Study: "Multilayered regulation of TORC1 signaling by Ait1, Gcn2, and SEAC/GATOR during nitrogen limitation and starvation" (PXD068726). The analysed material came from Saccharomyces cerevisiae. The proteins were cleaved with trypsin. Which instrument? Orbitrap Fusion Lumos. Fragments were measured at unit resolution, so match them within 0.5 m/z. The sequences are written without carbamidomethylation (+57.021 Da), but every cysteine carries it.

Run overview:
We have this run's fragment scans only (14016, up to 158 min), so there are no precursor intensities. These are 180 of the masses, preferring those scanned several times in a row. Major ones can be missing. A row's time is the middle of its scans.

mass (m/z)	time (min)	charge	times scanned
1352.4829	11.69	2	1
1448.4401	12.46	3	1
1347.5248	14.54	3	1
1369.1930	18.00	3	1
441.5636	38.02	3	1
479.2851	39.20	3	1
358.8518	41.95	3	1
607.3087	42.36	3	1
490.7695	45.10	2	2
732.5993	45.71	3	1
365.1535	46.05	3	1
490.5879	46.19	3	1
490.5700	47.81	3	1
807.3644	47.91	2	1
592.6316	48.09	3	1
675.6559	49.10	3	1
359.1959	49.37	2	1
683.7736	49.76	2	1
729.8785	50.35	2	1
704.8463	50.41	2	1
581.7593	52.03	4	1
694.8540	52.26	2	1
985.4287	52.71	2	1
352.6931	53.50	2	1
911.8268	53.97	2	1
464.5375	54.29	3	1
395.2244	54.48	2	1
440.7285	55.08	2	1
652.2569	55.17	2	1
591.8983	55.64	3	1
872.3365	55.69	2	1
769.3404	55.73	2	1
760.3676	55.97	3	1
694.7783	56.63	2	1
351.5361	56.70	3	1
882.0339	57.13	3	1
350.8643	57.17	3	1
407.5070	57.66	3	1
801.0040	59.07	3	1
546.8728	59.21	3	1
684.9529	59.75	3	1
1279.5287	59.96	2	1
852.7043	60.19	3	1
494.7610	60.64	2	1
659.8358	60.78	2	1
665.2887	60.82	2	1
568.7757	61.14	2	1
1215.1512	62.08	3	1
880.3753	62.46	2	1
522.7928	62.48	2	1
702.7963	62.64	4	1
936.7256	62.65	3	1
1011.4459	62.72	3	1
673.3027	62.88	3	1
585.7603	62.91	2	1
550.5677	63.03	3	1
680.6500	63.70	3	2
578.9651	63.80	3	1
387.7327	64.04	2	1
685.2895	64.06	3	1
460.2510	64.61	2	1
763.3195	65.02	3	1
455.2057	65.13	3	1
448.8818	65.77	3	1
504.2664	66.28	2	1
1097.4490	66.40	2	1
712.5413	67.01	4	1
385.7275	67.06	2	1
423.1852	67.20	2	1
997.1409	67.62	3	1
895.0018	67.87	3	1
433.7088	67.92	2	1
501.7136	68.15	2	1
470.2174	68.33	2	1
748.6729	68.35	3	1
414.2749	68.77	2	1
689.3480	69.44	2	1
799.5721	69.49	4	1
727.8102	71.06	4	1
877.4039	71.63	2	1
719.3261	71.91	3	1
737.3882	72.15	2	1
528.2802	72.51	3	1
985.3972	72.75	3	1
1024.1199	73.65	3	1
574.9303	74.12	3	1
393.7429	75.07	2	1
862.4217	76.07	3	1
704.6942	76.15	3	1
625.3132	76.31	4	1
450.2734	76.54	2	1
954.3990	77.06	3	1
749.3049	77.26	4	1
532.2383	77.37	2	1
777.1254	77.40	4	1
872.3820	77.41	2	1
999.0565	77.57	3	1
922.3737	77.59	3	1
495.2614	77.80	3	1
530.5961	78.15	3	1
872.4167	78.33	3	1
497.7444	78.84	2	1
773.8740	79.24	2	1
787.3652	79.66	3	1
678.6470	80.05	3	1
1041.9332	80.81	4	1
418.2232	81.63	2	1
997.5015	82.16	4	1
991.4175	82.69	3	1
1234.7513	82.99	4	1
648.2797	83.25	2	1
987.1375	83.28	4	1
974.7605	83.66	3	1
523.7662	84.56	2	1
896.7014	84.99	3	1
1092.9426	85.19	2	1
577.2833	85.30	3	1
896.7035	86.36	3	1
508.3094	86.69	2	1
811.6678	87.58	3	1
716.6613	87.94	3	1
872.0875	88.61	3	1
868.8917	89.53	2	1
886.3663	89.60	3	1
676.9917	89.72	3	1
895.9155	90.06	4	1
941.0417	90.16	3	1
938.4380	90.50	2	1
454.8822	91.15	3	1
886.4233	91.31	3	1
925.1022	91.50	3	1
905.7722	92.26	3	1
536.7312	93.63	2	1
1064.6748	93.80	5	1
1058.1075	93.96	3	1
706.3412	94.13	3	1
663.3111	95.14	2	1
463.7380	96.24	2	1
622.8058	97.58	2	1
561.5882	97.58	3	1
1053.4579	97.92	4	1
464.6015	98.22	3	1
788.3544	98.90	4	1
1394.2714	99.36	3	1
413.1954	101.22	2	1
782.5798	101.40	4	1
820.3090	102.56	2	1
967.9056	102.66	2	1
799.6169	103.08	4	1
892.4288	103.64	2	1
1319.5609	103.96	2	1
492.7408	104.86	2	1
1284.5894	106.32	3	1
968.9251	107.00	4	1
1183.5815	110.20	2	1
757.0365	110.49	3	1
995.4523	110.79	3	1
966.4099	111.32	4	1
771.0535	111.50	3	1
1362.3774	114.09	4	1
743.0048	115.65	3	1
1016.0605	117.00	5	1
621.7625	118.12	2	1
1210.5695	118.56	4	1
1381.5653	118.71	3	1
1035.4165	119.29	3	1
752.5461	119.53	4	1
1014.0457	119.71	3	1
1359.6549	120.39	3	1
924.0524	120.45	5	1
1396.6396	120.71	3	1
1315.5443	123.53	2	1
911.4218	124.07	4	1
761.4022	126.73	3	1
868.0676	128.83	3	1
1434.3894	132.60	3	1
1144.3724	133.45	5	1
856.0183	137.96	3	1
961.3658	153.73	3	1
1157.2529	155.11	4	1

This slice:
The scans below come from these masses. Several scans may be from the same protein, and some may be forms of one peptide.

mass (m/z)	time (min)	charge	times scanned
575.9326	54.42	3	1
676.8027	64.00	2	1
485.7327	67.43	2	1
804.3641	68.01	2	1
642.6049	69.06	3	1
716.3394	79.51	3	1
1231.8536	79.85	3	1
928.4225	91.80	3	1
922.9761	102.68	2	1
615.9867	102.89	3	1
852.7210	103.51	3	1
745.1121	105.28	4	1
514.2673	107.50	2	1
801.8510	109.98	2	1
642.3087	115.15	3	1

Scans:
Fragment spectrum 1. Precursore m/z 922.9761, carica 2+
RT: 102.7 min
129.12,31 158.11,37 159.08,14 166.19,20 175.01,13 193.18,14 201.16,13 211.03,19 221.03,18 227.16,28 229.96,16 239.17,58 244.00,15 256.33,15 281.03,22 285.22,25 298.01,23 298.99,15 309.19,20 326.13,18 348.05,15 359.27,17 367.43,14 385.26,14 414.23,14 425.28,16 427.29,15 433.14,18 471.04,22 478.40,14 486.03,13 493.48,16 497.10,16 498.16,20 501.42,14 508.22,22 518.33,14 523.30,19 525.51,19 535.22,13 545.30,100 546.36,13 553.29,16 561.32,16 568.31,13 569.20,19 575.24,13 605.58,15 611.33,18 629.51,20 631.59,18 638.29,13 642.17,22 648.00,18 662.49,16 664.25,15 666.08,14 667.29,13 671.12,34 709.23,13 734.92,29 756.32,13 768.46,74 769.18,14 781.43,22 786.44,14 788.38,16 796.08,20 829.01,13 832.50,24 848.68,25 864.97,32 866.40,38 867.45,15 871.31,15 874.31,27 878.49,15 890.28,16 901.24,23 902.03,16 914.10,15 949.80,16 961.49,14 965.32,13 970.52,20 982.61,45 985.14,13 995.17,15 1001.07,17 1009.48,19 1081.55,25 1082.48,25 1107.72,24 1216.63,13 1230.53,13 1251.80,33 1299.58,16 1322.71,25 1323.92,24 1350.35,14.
Assigned peaks:
175.01,y1 +R
545.30,y5
769.18,y7 +GS[+79.9663]
239.17,b2 +HT
326.13,b3 +S
425.28,b4 +V
553.29,b6 +AG
158.11,y1-NH3
671.12,y7-H3PO4
768.46,y8-H3PO4
982.61,y10-H3PO4
1081.55,y11-H3PO4
1251.80,y13-H3PO4
1322.71,y14-H3PO4
221.03,b2-H2O
535.22,b6-H2O
1299.58,b14-H3PO4
211.03,a2
866.40,y8 or b9
961.49,b10-H2O or y9-H2O
914.10,prec-H2O++
546.36,y5 isotope
Possible peptides:
#1 HTSVAGLVTIPGS[+79.9663]PTTAR - good
Source protein: Serine/threonine-protein kinase KIN4 (KIN4, Q01919)

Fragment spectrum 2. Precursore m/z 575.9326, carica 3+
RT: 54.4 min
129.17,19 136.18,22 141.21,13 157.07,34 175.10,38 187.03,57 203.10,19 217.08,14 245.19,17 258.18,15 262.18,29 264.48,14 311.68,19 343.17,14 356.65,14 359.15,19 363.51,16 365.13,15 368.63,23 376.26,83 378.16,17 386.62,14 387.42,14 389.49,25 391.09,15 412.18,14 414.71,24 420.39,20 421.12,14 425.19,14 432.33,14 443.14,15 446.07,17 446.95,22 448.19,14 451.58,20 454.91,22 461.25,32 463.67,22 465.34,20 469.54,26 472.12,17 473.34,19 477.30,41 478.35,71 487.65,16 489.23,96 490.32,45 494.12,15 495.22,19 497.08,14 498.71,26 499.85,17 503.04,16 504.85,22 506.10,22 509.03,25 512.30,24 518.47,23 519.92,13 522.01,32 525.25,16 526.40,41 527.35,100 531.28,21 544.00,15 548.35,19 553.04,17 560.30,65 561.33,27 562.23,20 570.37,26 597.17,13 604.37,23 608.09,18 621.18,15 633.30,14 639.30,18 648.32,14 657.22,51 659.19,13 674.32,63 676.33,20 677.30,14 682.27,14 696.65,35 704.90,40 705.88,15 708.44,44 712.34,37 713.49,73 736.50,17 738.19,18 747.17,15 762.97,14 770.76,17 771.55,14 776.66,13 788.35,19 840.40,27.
Assigned peaks:
175.10,y1 +R
262.18,y2 +S
376.26,y3 +N
489.23,y4 +L
560.30,y5 +A
674.32,y6 +N
788.35,y7 +N
203.10,b2 +SD
639.30,b5 +IS[+79.9663]R
157.07,y1-H2O
359.15,y3-NH3
713.49,y13-H3PO4++
621.18,b5-H2O
712.34,b7-H3PO4
356.65,b7-H3PO4++
840.40,b8-H3PO4
561.33,y5 isotope
Possible peptides:
#1 SDIS[+79.9663]RGNQNNALNSR - good
#2 S[+79.9663]DISRGNQNNALNSR - speculative
Source protein: Ras-like protein 1 (RAS1, P01119)

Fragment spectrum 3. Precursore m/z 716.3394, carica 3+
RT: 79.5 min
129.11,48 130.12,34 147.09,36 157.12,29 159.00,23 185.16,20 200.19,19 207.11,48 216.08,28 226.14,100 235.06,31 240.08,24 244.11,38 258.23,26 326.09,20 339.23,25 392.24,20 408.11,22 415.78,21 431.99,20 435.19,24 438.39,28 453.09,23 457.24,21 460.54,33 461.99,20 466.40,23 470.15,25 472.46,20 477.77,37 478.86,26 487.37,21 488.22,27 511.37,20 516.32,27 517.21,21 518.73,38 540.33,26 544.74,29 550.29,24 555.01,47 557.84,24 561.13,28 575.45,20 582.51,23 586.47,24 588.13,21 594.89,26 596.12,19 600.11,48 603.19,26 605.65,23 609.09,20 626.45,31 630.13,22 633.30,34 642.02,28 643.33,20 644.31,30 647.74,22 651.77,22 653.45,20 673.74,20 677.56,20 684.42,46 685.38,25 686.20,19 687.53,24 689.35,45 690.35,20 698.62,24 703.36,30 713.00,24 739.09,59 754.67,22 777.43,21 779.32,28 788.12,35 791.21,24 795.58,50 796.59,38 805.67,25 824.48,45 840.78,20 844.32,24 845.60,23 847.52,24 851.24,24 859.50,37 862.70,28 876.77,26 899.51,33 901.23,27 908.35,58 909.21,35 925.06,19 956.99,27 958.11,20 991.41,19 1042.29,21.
Assigned peaks:
147.09,y1 +K
392.24,y4 +TGS
626.45,y6 +FS
824.48,y8 +PT
991.41,y9 +S[+79.9663]
788.12,y15++
956.99,y18++ +PQL
235.06,b2 +M[+15.9949]S
644.31,b6
129.11,y1-H2O
739.09,y15-H3PO4++
795.58,y16-H3PO4++
859.50,y17-H3PO4++
207.11,a2
Possible peptides:
#1 M[+15.9949]SPQLATSRPAS[+79.9663]PTFSTGSK - fair
#2 M[+15.9949]SPQLATS[+79.9663]RPASPTFSTGSK - speculative
#3 M[+15.9949]SPQLAT[+79.9663]SRPASPTFSTGSK - speculative
Source protein: Serine/threonine-protein kinase KIN4 (KIN4, Q01919)

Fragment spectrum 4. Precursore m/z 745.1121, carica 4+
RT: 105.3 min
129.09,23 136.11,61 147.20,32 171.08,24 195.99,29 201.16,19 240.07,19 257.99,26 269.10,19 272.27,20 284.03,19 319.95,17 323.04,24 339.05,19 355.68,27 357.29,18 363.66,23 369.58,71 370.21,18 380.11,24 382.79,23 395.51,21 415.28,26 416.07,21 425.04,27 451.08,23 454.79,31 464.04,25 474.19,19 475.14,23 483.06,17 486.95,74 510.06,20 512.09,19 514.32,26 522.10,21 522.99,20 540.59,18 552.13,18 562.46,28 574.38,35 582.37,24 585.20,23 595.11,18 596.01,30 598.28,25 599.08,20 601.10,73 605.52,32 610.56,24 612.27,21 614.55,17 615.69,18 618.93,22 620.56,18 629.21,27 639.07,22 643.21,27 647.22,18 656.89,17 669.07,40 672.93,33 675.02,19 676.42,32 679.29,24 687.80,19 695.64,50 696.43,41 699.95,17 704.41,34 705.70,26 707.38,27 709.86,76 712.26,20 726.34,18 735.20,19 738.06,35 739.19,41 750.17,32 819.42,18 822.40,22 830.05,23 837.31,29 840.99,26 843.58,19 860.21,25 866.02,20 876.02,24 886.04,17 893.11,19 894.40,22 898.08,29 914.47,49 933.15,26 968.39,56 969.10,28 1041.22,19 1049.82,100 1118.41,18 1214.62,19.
Assigned peaks:
147.20,y1 +K
474.19,y4 +VID
704.41,y6 +TE
914.47,y8 +PI
1214.62,y11 +GDK
676.42,y12++ +H
876.02,y16++
1049.82,y19++ +YAI
1118.41,y20++ +H
269.10,b2 +TS[+79.9663]
614.55,b10++
129.09,y1-H2O
171.08,b2-H3PO4
968.39,b17++ or y18++
136.11,Imm-Y
Possible peptides:
#1 TS[+79.9663]PVDYHYAIGDLNHGDKPITEVIDK - fair
#2 T[+79.9663]SPVDYHYAIGDLNHGDKPITEVIDK - speculative
Source protein: Serine/threonine-protein kinase KIN4 (KIN4, Q01919)

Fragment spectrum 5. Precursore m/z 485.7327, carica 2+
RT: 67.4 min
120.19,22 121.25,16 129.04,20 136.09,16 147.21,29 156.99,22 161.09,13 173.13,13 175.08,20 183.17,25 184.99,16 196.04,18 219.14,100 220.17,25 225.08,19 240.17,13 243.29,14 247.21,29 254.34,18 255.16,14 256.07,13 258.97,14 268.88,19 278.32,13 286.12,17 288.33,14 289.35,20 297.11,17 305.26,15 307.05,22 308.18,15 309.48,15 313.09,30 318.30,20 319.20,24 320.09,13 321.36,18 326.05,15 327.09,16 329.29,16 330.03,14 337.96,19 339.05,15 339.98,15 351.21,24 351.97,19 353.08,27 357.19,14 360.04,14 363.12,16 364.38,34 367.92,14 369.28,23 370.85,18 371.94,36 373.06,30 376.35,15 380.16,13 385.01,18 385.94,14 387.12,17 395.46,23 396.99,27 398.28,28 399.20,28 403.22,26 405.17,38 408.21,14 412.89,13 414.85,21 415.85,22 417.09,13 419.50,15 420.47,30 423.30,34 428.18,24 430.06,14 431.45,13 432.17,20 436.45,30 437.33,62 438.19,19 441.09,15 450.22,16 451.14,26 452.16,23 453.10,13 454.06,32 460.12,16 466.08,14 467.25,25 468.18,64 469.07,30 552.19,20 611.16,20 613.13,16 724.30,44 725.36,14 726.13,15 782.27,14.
Assigned peaks:
147.21,y1 +K
307.05,y2 +C
451.14,y4 +GS
611.16,y5 +C
724.30,y6 +L
247.21,b2 +FV
219.14,a2
725.36,y6 isotope
Possible peptides:
#1 FVLCGSCK - tentative
Source protein: Eukaryotic translation initiation factor 5 (TIF5, P38431), if the peptide is right

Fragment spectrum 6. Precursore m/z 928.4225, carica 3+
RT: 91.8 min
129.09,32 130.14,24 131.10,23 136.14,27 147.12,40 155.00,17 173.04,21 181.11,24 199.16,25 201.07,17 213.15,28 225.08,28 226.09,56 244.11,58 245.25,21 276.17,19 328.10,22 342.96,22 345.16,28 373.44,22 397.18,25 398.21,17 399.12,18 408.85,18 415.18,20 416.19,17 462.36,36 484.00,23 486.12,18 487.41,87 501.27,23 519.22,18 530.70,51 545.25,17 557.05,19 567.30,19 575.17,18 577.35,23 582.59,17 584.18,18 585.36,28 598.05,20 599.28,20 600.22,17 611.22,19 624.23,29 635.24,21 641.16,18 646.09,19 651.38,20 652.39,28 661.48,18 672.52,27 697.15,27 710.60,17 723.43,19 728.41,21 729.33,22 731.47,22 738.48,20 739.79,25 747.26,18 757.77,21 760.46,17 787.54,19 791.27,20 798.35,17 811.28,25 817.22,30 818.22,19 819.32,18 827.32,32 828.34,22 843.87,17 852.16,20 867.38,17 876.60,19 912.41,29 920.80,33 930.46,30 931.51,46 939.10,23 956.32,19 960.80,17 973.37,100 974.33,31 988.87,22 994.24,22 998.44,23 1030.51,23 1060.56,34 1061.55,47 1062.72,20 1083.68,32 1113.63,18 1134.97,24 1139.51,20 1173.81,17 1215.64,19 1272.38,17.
Assigned peaks:
147.12,y1 +K
462.36,y4 +ESV
577.35,y5 +D
876.60,y8 +GNK
487.41,y9++ +P
1060.56,y10 +S
530.70,y10++
728.41,y13++ +S[+79.9663]DI
244.11,b2 +EN
519.22,b4 +FQ
998.44,b8
129.09,y1-H2O
787.54,y15-H3PO4++
1083.68,y20-H3PO4++
226.09,b2-H2O
973.37,y9 or b17-H2O++
Possible peptides:
#1 ENFQDQVHISES[+79.9663]DISPGNKDESVK via the M+1 peak - fair
#2 ENFQDQVHIS[+79.9663]ESDISPGNKDESVK via the M+1 peak - speculative
Source protein: Pheromone-regulated membrane protein 5 (PRM5, P40476)

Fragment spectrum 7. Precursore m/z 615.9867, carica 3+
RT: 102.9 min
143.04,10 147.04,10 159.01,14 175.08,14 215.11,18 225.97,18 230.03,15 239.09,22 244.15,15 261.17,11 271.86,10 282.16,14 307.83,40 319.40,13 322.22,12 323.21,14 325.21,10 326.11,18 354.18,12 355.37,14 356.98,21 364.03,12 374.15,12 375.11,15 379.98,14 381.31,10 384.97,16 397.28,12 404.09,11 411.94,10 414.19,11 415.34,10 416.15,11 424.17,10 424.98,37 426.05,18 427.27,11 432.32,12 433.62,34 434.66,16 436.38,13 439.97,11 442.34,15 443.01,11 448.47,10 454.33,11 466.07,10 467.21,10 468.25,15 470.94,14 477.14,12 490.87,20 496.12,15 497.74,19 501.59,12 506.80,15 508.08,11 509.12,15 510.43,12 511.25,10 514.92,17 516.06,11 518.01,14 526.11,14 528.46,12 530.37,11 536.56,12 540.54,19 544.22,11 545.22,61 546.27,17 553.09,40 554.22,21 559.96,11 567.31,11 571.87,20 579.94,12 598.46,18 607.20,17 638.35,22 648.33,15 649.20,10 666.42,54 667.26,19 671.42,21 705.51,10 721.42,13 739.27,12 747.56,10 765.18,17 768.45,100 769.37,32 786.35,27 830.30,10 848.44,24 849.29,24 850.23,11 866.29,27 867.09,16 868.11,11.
Assigned peaks:
175.08,y1 +R
545.22,y5
239.09,b2 +HT
326.11,b3 +S
496.12,b5 +VA
553.09,b6 +G
666.42,b7 +L
433.62,b9++ +VT
567.31,b12++ +IPG
307.83,y6-H3PO4++
768.45,y8-H3PO4
424.98,b4 or b9-H2O++
866.29,y8 or b9
546.27,y5 isotope
667.26,b7 isotope
Possible peptides:
#1 HTSVAGLVTIPGS[+79.9663]PTTAR via the M+1 peak - good
Source protein: Serine/threonine-protein kinase KIN4 (KIN4, Q01919)

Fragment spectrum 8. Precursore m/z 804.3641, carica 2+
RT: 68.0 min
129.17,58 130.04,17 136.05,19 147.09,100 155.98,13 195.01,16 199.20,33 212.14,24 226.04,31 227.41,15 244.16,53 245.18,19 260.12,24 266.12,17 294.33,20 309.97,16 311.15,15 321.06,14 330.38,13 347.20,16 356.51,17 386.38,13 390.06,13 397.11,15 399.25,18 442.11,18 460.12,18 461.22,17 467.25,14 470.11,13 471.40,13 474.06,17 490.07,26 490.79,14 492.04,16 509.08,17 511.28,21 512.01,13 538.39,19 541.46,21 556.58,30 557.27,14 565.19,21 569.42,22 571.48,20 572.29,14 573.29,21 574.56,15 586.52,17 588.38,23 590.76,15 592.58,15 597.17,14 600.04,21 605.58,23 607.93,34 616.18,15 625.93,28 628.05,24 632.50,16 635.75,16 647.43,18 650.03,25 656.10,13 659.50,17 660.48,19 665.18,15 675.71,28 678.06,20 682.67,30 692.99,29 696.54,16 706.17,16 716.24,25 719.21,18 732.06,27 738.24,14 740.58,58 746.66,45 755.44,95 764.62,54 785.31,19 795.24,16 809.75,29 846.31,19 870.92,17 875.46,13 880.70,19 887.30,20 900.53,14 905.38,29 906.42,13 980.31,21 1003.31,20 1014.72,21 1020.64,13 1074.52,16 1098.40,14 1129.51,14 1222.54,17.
Assigned peaks:
147.09,y1 +K
260.12,y2 +L
347.20,y3 +S
244.16,b2 +RS
1003.31,b8
226.04,b2-H2O
905.38,b8-H3PO4
1129.51,b10-H2O
129.17,a1
755.44,prec-H3PO4++
795.24,prec-H2O++
136.05,Imm-Y
906.42,b8-H3PO4 isotope
Possible peptides:
#1 RSSNYS[+79.9663]LDGSNSLK - fair
#2 RSS[+79.9663]NYSLDGSNSLK - speculative
#3 RS[+79.9663]SNYSLDGSNSLK - speculative
#4 RSSNY[+79.9663]SLDGSNSLK - speculative
Source protein: Protein phosphatase type 2A regulatory subunit RTS3 (RTS3, P53289)

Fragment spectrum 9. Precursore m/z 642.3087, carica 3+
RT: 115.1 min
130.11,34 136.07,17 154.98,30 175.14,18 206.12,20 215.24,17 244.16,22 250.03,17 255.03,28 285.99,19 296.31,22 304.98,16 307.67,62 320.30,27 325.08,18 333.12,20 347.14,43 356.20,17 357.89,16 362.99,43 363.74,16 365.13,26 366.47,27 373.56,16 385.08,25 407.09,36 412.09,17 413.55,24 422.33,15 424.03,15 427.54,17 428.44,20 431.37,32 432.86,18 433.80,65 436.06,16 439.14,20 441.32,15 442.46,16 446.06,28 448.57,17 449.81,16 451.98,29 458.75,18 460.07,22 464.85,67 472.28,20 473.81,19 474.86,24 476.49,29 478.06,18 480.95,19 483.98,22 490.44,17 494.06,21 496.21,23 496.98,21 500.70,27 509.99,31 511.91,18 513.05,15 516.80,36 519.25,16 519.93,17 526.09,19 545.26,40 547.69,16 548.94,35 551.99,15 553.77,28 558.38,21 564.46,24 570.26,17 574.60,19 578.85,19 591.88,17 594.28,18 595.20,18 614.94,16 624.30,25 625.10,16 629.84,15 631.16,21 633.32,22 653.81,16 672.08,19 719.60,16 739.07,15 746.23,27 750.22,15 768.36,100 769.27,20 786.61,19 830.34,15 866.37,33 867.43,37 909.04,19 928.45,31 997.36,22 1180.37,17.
Compared with scan 1, the neutral mass is about 79.97 Da heavier. Recurring here: that scan's y1 and y5. Moved by the same mass: scan 1's b6 to 633.32.
Assigned peaks:
175.14,y1 +R
347.14,y3 +TA
545.26,y5 +PT
866.37,y8 +PGS[+79.9663]
433.80,y8++
490.44,y9++ +I
633.32,b6
746.23,b7 +L
473.81,b9++ +VT
578.85,b11++ +IP
307.67,y6-H3PO4++
768.36,y8-H3PO4
407.09,b4-H3PO4
464.85,b9-H2O++
558.38,b12-H3PO4++
Possible peptides:
#1 HTS[+79.9663]VAGLVTIPGS[+79.9663]PTTAR - tentative
#2 HT[+79.9663]SVAGLVTIPGS[+79.9663]PTTAR - tentative
Source protein: Serine/threonine-protein kinase KIN4 (KIN4, Q01919)

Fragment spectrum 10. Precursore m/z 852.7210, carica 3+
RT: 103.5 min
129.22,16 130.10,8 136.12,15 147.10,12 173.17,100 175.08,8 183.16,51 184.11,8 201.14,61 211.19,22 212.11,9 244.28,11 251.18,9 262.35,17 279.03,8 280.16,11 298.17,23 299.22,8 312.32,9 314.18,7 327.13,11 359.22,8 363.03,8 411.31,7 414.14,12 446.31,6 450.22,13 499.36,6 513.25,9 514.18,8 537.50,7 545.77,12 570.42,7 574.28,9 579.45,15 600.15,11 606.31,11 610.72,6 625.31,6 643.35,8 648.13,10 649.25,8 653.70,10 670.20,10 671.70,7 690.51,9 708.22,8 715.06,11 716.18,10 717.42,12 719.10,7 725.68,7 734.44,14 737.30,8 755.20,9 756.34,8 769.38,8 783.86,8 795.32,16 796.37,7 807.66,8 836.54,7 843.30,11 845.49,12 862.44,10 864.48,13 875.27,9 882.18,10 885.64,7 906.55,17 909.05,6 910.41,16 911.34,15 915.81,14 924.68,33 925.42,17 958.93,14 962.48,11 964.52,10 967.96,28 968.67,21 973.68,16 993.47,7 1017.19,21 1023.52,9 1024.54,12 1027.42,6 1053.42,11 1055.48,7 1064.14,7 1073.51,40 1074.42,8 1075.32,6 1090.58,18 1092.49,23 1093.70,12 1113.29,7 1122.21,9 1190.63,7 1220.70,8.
Assigned peaks:
147.10,y1 +K
262.35,y2 +D
363.03,y3 +T
450.22,y4 +S
579.45,y5 +E
795.32,y7 +SE
910.41,y8 +D
1023.52,y9 +I
1190.63,y10 +S[+79.9663]
717.42,y12++ +DK
973.68,y17++
1017.19,y18++ +S
1073.51,y19++ +I
1122.21,y20++ +P
201.14,b2 +SI
314.18,b3 +L
411.31,b4 +P
129.22,y1-H2O
1092.49,y10-H3PO4
967.96,y18-H3PO4++
1024.54,y19-H3PO4++
183.16,b2-H2O
173.17,a2
796.37,y7 isotope
Possible peptides:
#1 SILPISPNDADDKS[+79.9663]IDSEESTDK - firm
Source protein: Conserved oligomeric Golgi complex subunit 3 (COG3, P40094)

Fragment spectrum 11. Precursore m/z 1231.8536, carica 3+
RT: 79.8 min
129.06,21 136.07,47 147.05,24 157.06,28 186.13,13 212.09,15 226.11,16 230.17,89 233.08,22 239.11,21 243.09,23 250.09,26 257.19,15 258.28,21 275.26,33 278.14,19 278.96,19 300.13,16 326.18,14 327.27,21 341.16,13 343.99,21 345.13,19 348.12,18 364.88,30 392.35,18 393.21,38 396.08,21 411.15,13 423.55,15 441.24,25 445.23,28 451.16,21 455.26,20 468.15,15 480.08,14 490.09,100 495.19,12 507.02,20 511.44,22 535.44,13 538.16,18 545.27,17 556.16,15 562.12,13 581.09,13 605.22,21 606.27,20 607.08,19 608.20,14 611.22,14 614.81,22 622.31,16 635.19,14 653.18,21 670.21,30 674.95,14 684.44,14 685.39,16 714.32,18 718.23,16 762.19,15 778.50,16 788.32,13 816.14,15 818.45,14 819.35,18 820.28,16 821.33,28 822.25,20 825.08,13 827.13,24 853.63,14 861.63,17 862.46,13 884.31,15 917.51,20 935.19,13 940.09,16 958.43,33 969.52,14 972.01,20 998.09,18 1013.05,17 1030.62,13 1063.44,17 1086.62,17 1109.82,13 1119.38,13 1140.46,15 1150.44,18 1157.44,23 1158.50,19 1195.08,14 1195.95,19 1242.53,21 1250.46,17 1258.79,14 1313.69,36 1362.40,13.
Assigned peaks: nothing assigned
Possible peptides: unknown

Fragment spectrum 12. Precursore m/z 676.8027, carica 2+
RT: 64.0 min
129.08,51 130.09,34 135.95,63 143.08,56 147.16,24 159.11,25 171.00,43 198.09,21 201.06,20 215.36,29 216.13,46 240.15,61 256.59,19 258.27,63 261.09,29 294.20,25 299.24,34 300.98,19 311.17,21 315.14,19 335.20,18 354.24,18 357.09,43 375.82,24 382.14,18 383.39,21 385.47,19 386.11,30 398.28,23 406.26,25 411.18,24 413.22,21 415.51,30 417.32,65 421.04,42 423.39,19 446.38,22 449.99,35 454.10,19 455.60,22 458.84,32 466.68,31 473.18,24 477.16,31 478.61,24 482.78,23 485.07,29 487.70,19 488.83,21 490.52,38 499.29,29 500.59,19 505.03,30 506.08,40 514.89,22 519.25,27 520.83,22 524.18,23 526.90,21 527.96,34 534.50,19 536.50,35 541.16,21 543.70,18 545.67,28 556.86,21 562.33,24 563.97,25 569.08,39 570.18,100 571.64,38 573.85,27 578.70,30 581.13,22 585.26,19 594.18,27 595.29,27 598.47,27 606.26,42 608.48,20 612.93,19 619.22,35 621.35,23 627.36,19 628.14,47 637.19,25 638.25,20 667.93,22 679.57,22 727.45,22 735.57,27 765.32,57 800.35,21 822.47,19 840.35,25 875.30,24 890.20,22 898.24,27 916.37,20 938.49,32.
Assigned peaks: nothing assigned
Possible peptides: no confident match

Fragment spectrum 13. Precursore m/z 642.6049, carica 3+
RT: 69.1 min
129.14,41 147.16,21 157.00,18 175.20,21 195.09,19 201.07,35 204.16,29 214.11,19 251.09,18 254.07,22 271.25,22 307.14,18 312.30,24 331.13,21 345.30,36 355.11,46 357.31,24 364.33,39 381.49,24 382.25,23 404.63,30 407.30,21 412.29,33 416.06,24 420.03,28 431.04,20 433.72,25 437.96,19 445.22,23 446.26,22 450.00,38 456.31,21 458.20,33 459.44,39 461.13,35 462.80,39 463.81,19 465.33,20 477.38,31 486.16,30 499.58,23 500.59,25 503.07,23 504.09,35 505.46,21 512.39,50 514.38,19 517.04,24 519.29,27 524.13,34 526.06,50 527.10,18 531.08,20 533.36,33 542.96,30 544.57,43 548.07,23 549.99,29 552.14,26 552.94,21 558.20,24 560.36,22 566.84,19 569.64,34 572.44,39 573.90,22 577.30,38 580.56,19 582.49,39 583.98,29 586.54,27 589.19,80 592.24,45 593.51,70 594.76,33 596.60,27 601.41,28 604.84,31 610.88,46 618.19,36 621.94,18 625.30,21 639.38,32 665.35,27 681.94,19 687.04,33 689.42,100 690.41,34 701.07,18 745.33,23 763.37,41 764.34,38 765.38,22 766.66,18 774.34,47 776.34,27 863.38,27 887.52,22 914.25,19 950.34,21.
Assigned peaks:
175.20,y1 +R
461.13,y4 +SAQ
592.24,y5 +M
689.42,y6 +P
776.34,y7 +S
863.38,y8 +S
950.34,y9 +S
524.13,y10++ +P
458.20,b4
625.30,b5 +S[+79.9663]
763.37,b15-H3PO4++
129.14,a1
690.41,y6 isotope
Possible peptides:
#1 RLSTS[+79.9663]SS[+79.9663]PSSSPMSAQR - tentative
#2 RLSTS[+79.9663]S[+79.9663]SPSSSPMSAQR - speculative
#3 RLSTSS[+79.9663]S[+79.9663]PSSSPMSAQR - speculative
#4 RLST[+79.9663]SSS[+79.9663]PSSSPMSAQR - speculative
Source protein: Protein phosphatase type 2A regulatory subunit RTS3 (RTS3, P53289), if the peptide is right

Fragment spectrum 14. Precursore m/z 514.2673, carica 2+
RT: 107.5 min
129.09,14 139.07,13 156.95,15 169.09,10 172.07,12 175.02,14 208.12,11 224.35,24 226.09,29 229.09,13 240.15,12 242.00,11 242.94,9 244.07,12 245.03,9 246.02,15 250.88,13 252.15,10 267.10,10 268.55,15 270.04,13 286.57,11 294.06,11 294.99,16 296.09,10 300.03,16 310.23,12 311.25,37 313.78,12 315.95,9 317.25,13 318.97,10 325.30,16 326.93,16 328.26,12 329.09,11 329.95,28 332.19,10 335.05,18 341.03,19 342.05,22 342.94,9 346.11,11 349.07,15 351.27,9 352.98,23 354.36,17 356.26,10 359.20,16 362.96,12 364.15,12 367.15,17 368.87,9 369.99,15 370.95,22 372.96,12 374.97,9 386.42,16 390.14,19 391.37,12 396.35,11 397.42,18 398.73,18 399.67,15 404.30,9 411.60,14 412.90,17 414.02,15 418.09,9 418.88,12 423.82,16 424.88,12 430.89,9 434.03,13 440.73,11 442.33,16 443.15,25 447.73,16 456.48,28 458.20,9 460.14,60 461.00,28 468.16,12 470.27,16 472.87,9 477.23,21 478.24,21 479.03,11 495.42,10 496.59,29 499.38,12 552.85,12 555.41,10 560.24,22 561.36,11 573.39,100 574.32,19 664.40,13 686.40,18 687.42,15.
Assigned peaks:
175.02,y1 +R
246.02,y2 +A
359.20,y3 +L
460.14,y4 +T
573.39,y5 +L
686.40,y6 +I
342.05,b3 +S[+79.9663]SS
244.07,b3-H3PO4
470.27,b5-H3PO4
574.32,y5 isotope
Possible peptides:
#1 S[+79.9663]SSILTLAR - tentative
#2 SS[+79.9663]SILTLAR - tentative
Source protein: Conserved oligomeric Golgi complex subunit 3 (COG3, P40094)

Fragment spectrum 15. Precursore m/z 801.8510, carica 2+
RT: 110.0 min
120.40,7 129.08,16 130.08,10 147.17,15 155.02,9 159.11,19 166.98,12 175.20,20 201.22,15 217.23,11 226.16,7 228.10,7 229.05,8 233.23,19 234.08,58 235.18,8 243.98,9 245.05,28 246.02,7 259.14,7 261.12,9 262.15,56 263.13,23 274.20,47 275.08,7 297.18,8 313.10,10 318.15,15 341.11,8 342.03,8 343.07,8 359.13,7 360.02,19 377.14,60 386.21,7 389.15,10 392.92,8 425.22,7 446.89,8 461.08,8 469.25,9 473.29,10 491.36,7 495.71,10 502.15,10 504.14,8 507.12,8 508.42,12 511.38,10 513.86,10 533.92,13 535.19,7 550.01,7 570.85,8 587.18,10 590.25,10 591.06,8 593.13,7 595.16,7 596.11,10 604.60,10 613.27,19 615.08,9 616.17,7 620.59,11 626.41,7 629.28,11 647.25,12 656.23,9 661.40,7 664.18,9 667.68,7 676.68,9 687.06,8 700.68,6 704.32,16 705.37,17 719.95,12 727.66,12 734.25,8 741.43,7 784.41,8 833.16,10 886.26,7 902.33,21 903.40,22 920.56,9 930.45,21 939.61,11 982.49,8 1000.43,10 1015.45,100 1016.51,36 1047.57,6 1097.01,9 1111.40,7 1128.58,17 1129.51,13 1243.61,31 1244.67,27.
Assigned peaks:
175.20,y1 +R
274.20,y2 +V
389.15,y3 +D
590.25,y5 +SN
704.32,y6 +N
1000.43,y8 +S[+79.9663]E
262.15,b2 +NF
377.14,b3 +D
902.33,y8-H3PO4
982.49,y8-H2O
1015.45,y9-H3PO4
508.42,y9-H3PO4++
1128.58,y10-H3PO4
1243.61,y11-H3PO4
245.05,b2-NH3
359.13,b3-H2O
473.29,b4-NH3
234.08,a2
1016.51,y9-H3PO4 isotope
1129.51,y10-H3PO4 isotope
1244.67,y11-H3PO4 isotope
Possible peptides:
#1 NFDIIS[+79.9663]ENSNDVR - firm
Source protein: UPF0357 protein YCL012C (YCL012C, Q8J0M4)

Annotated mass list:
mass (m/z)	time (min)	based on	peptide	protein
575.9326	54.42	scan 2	SDIS[+79.9663]RGNQNNALNSR (site uncertain)	RAS1
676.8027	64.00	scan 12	no label	-
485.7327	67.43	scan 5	FVLCGSCK (only a guess)	TIF5, if the peptide is right
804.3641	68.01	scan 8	RSSNYS[+79.9663]LDGSNSLK (site uncertain)	RTS3
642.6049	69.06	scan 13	RLSTS[+79.9663]SS[+79.9663]PSSSPMSAQR (only a guess)	RTS3, if the peptide is right
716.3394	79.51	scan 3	M[+15.9949]SPQLATSRPAS[+79.9663]PTFSTGSK (site uncertain)	KIN4
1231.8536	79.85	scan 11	no label	-
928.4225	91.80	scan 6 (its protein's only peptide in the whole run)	ENFQDQVHISES[+79.9663]DISPGNKDESVK via the M+1 peak (site uncertain)	PRM5 (rests on one peptide)
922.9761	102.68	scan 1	HTSVAGLVTIPGS[+79.9663]PTTAR	KIN4
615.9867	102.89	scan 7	HTSVAGLVTIPGS[+79.9663]PTTAR via the M+1 peak	KIN4
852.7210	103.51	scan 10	SILPISPNDADDKS[+79.9663]IDSEESTDK	COG3
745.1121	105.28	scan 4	TS[+79.9663]PVDYHYAIGDLNHGDKPITEVIDK (site uncertain)	KIN4
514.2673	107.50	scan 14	S[+79.9663]SSILTLAR (site uncertain)	COG3
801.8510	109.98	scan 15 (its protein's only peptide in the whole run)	NFDIIS[+79.9663]ENSNDVR	YCL012C (rests on one peptide)
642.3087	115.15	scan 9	HTS[+79.9663]VAGLVTIPGS[+79.9663]PTTAR (site uncertain)	KIN4

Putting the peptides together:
- Scans 1, 3, 4, 7 and 9: 3 peptides of Serine/threonine-protein kinase KIN4 (KIN4, Q01919). These scans cover residues 377-396, 448-465 and 572-597 of its 800 residues.
- Scans 10 and 14: 2 peptides of Conserved oligomeric Golgi complex subunit 3 (COG3, P40094). These scans cover residues 502-524 and 645-653 of its 801 residues.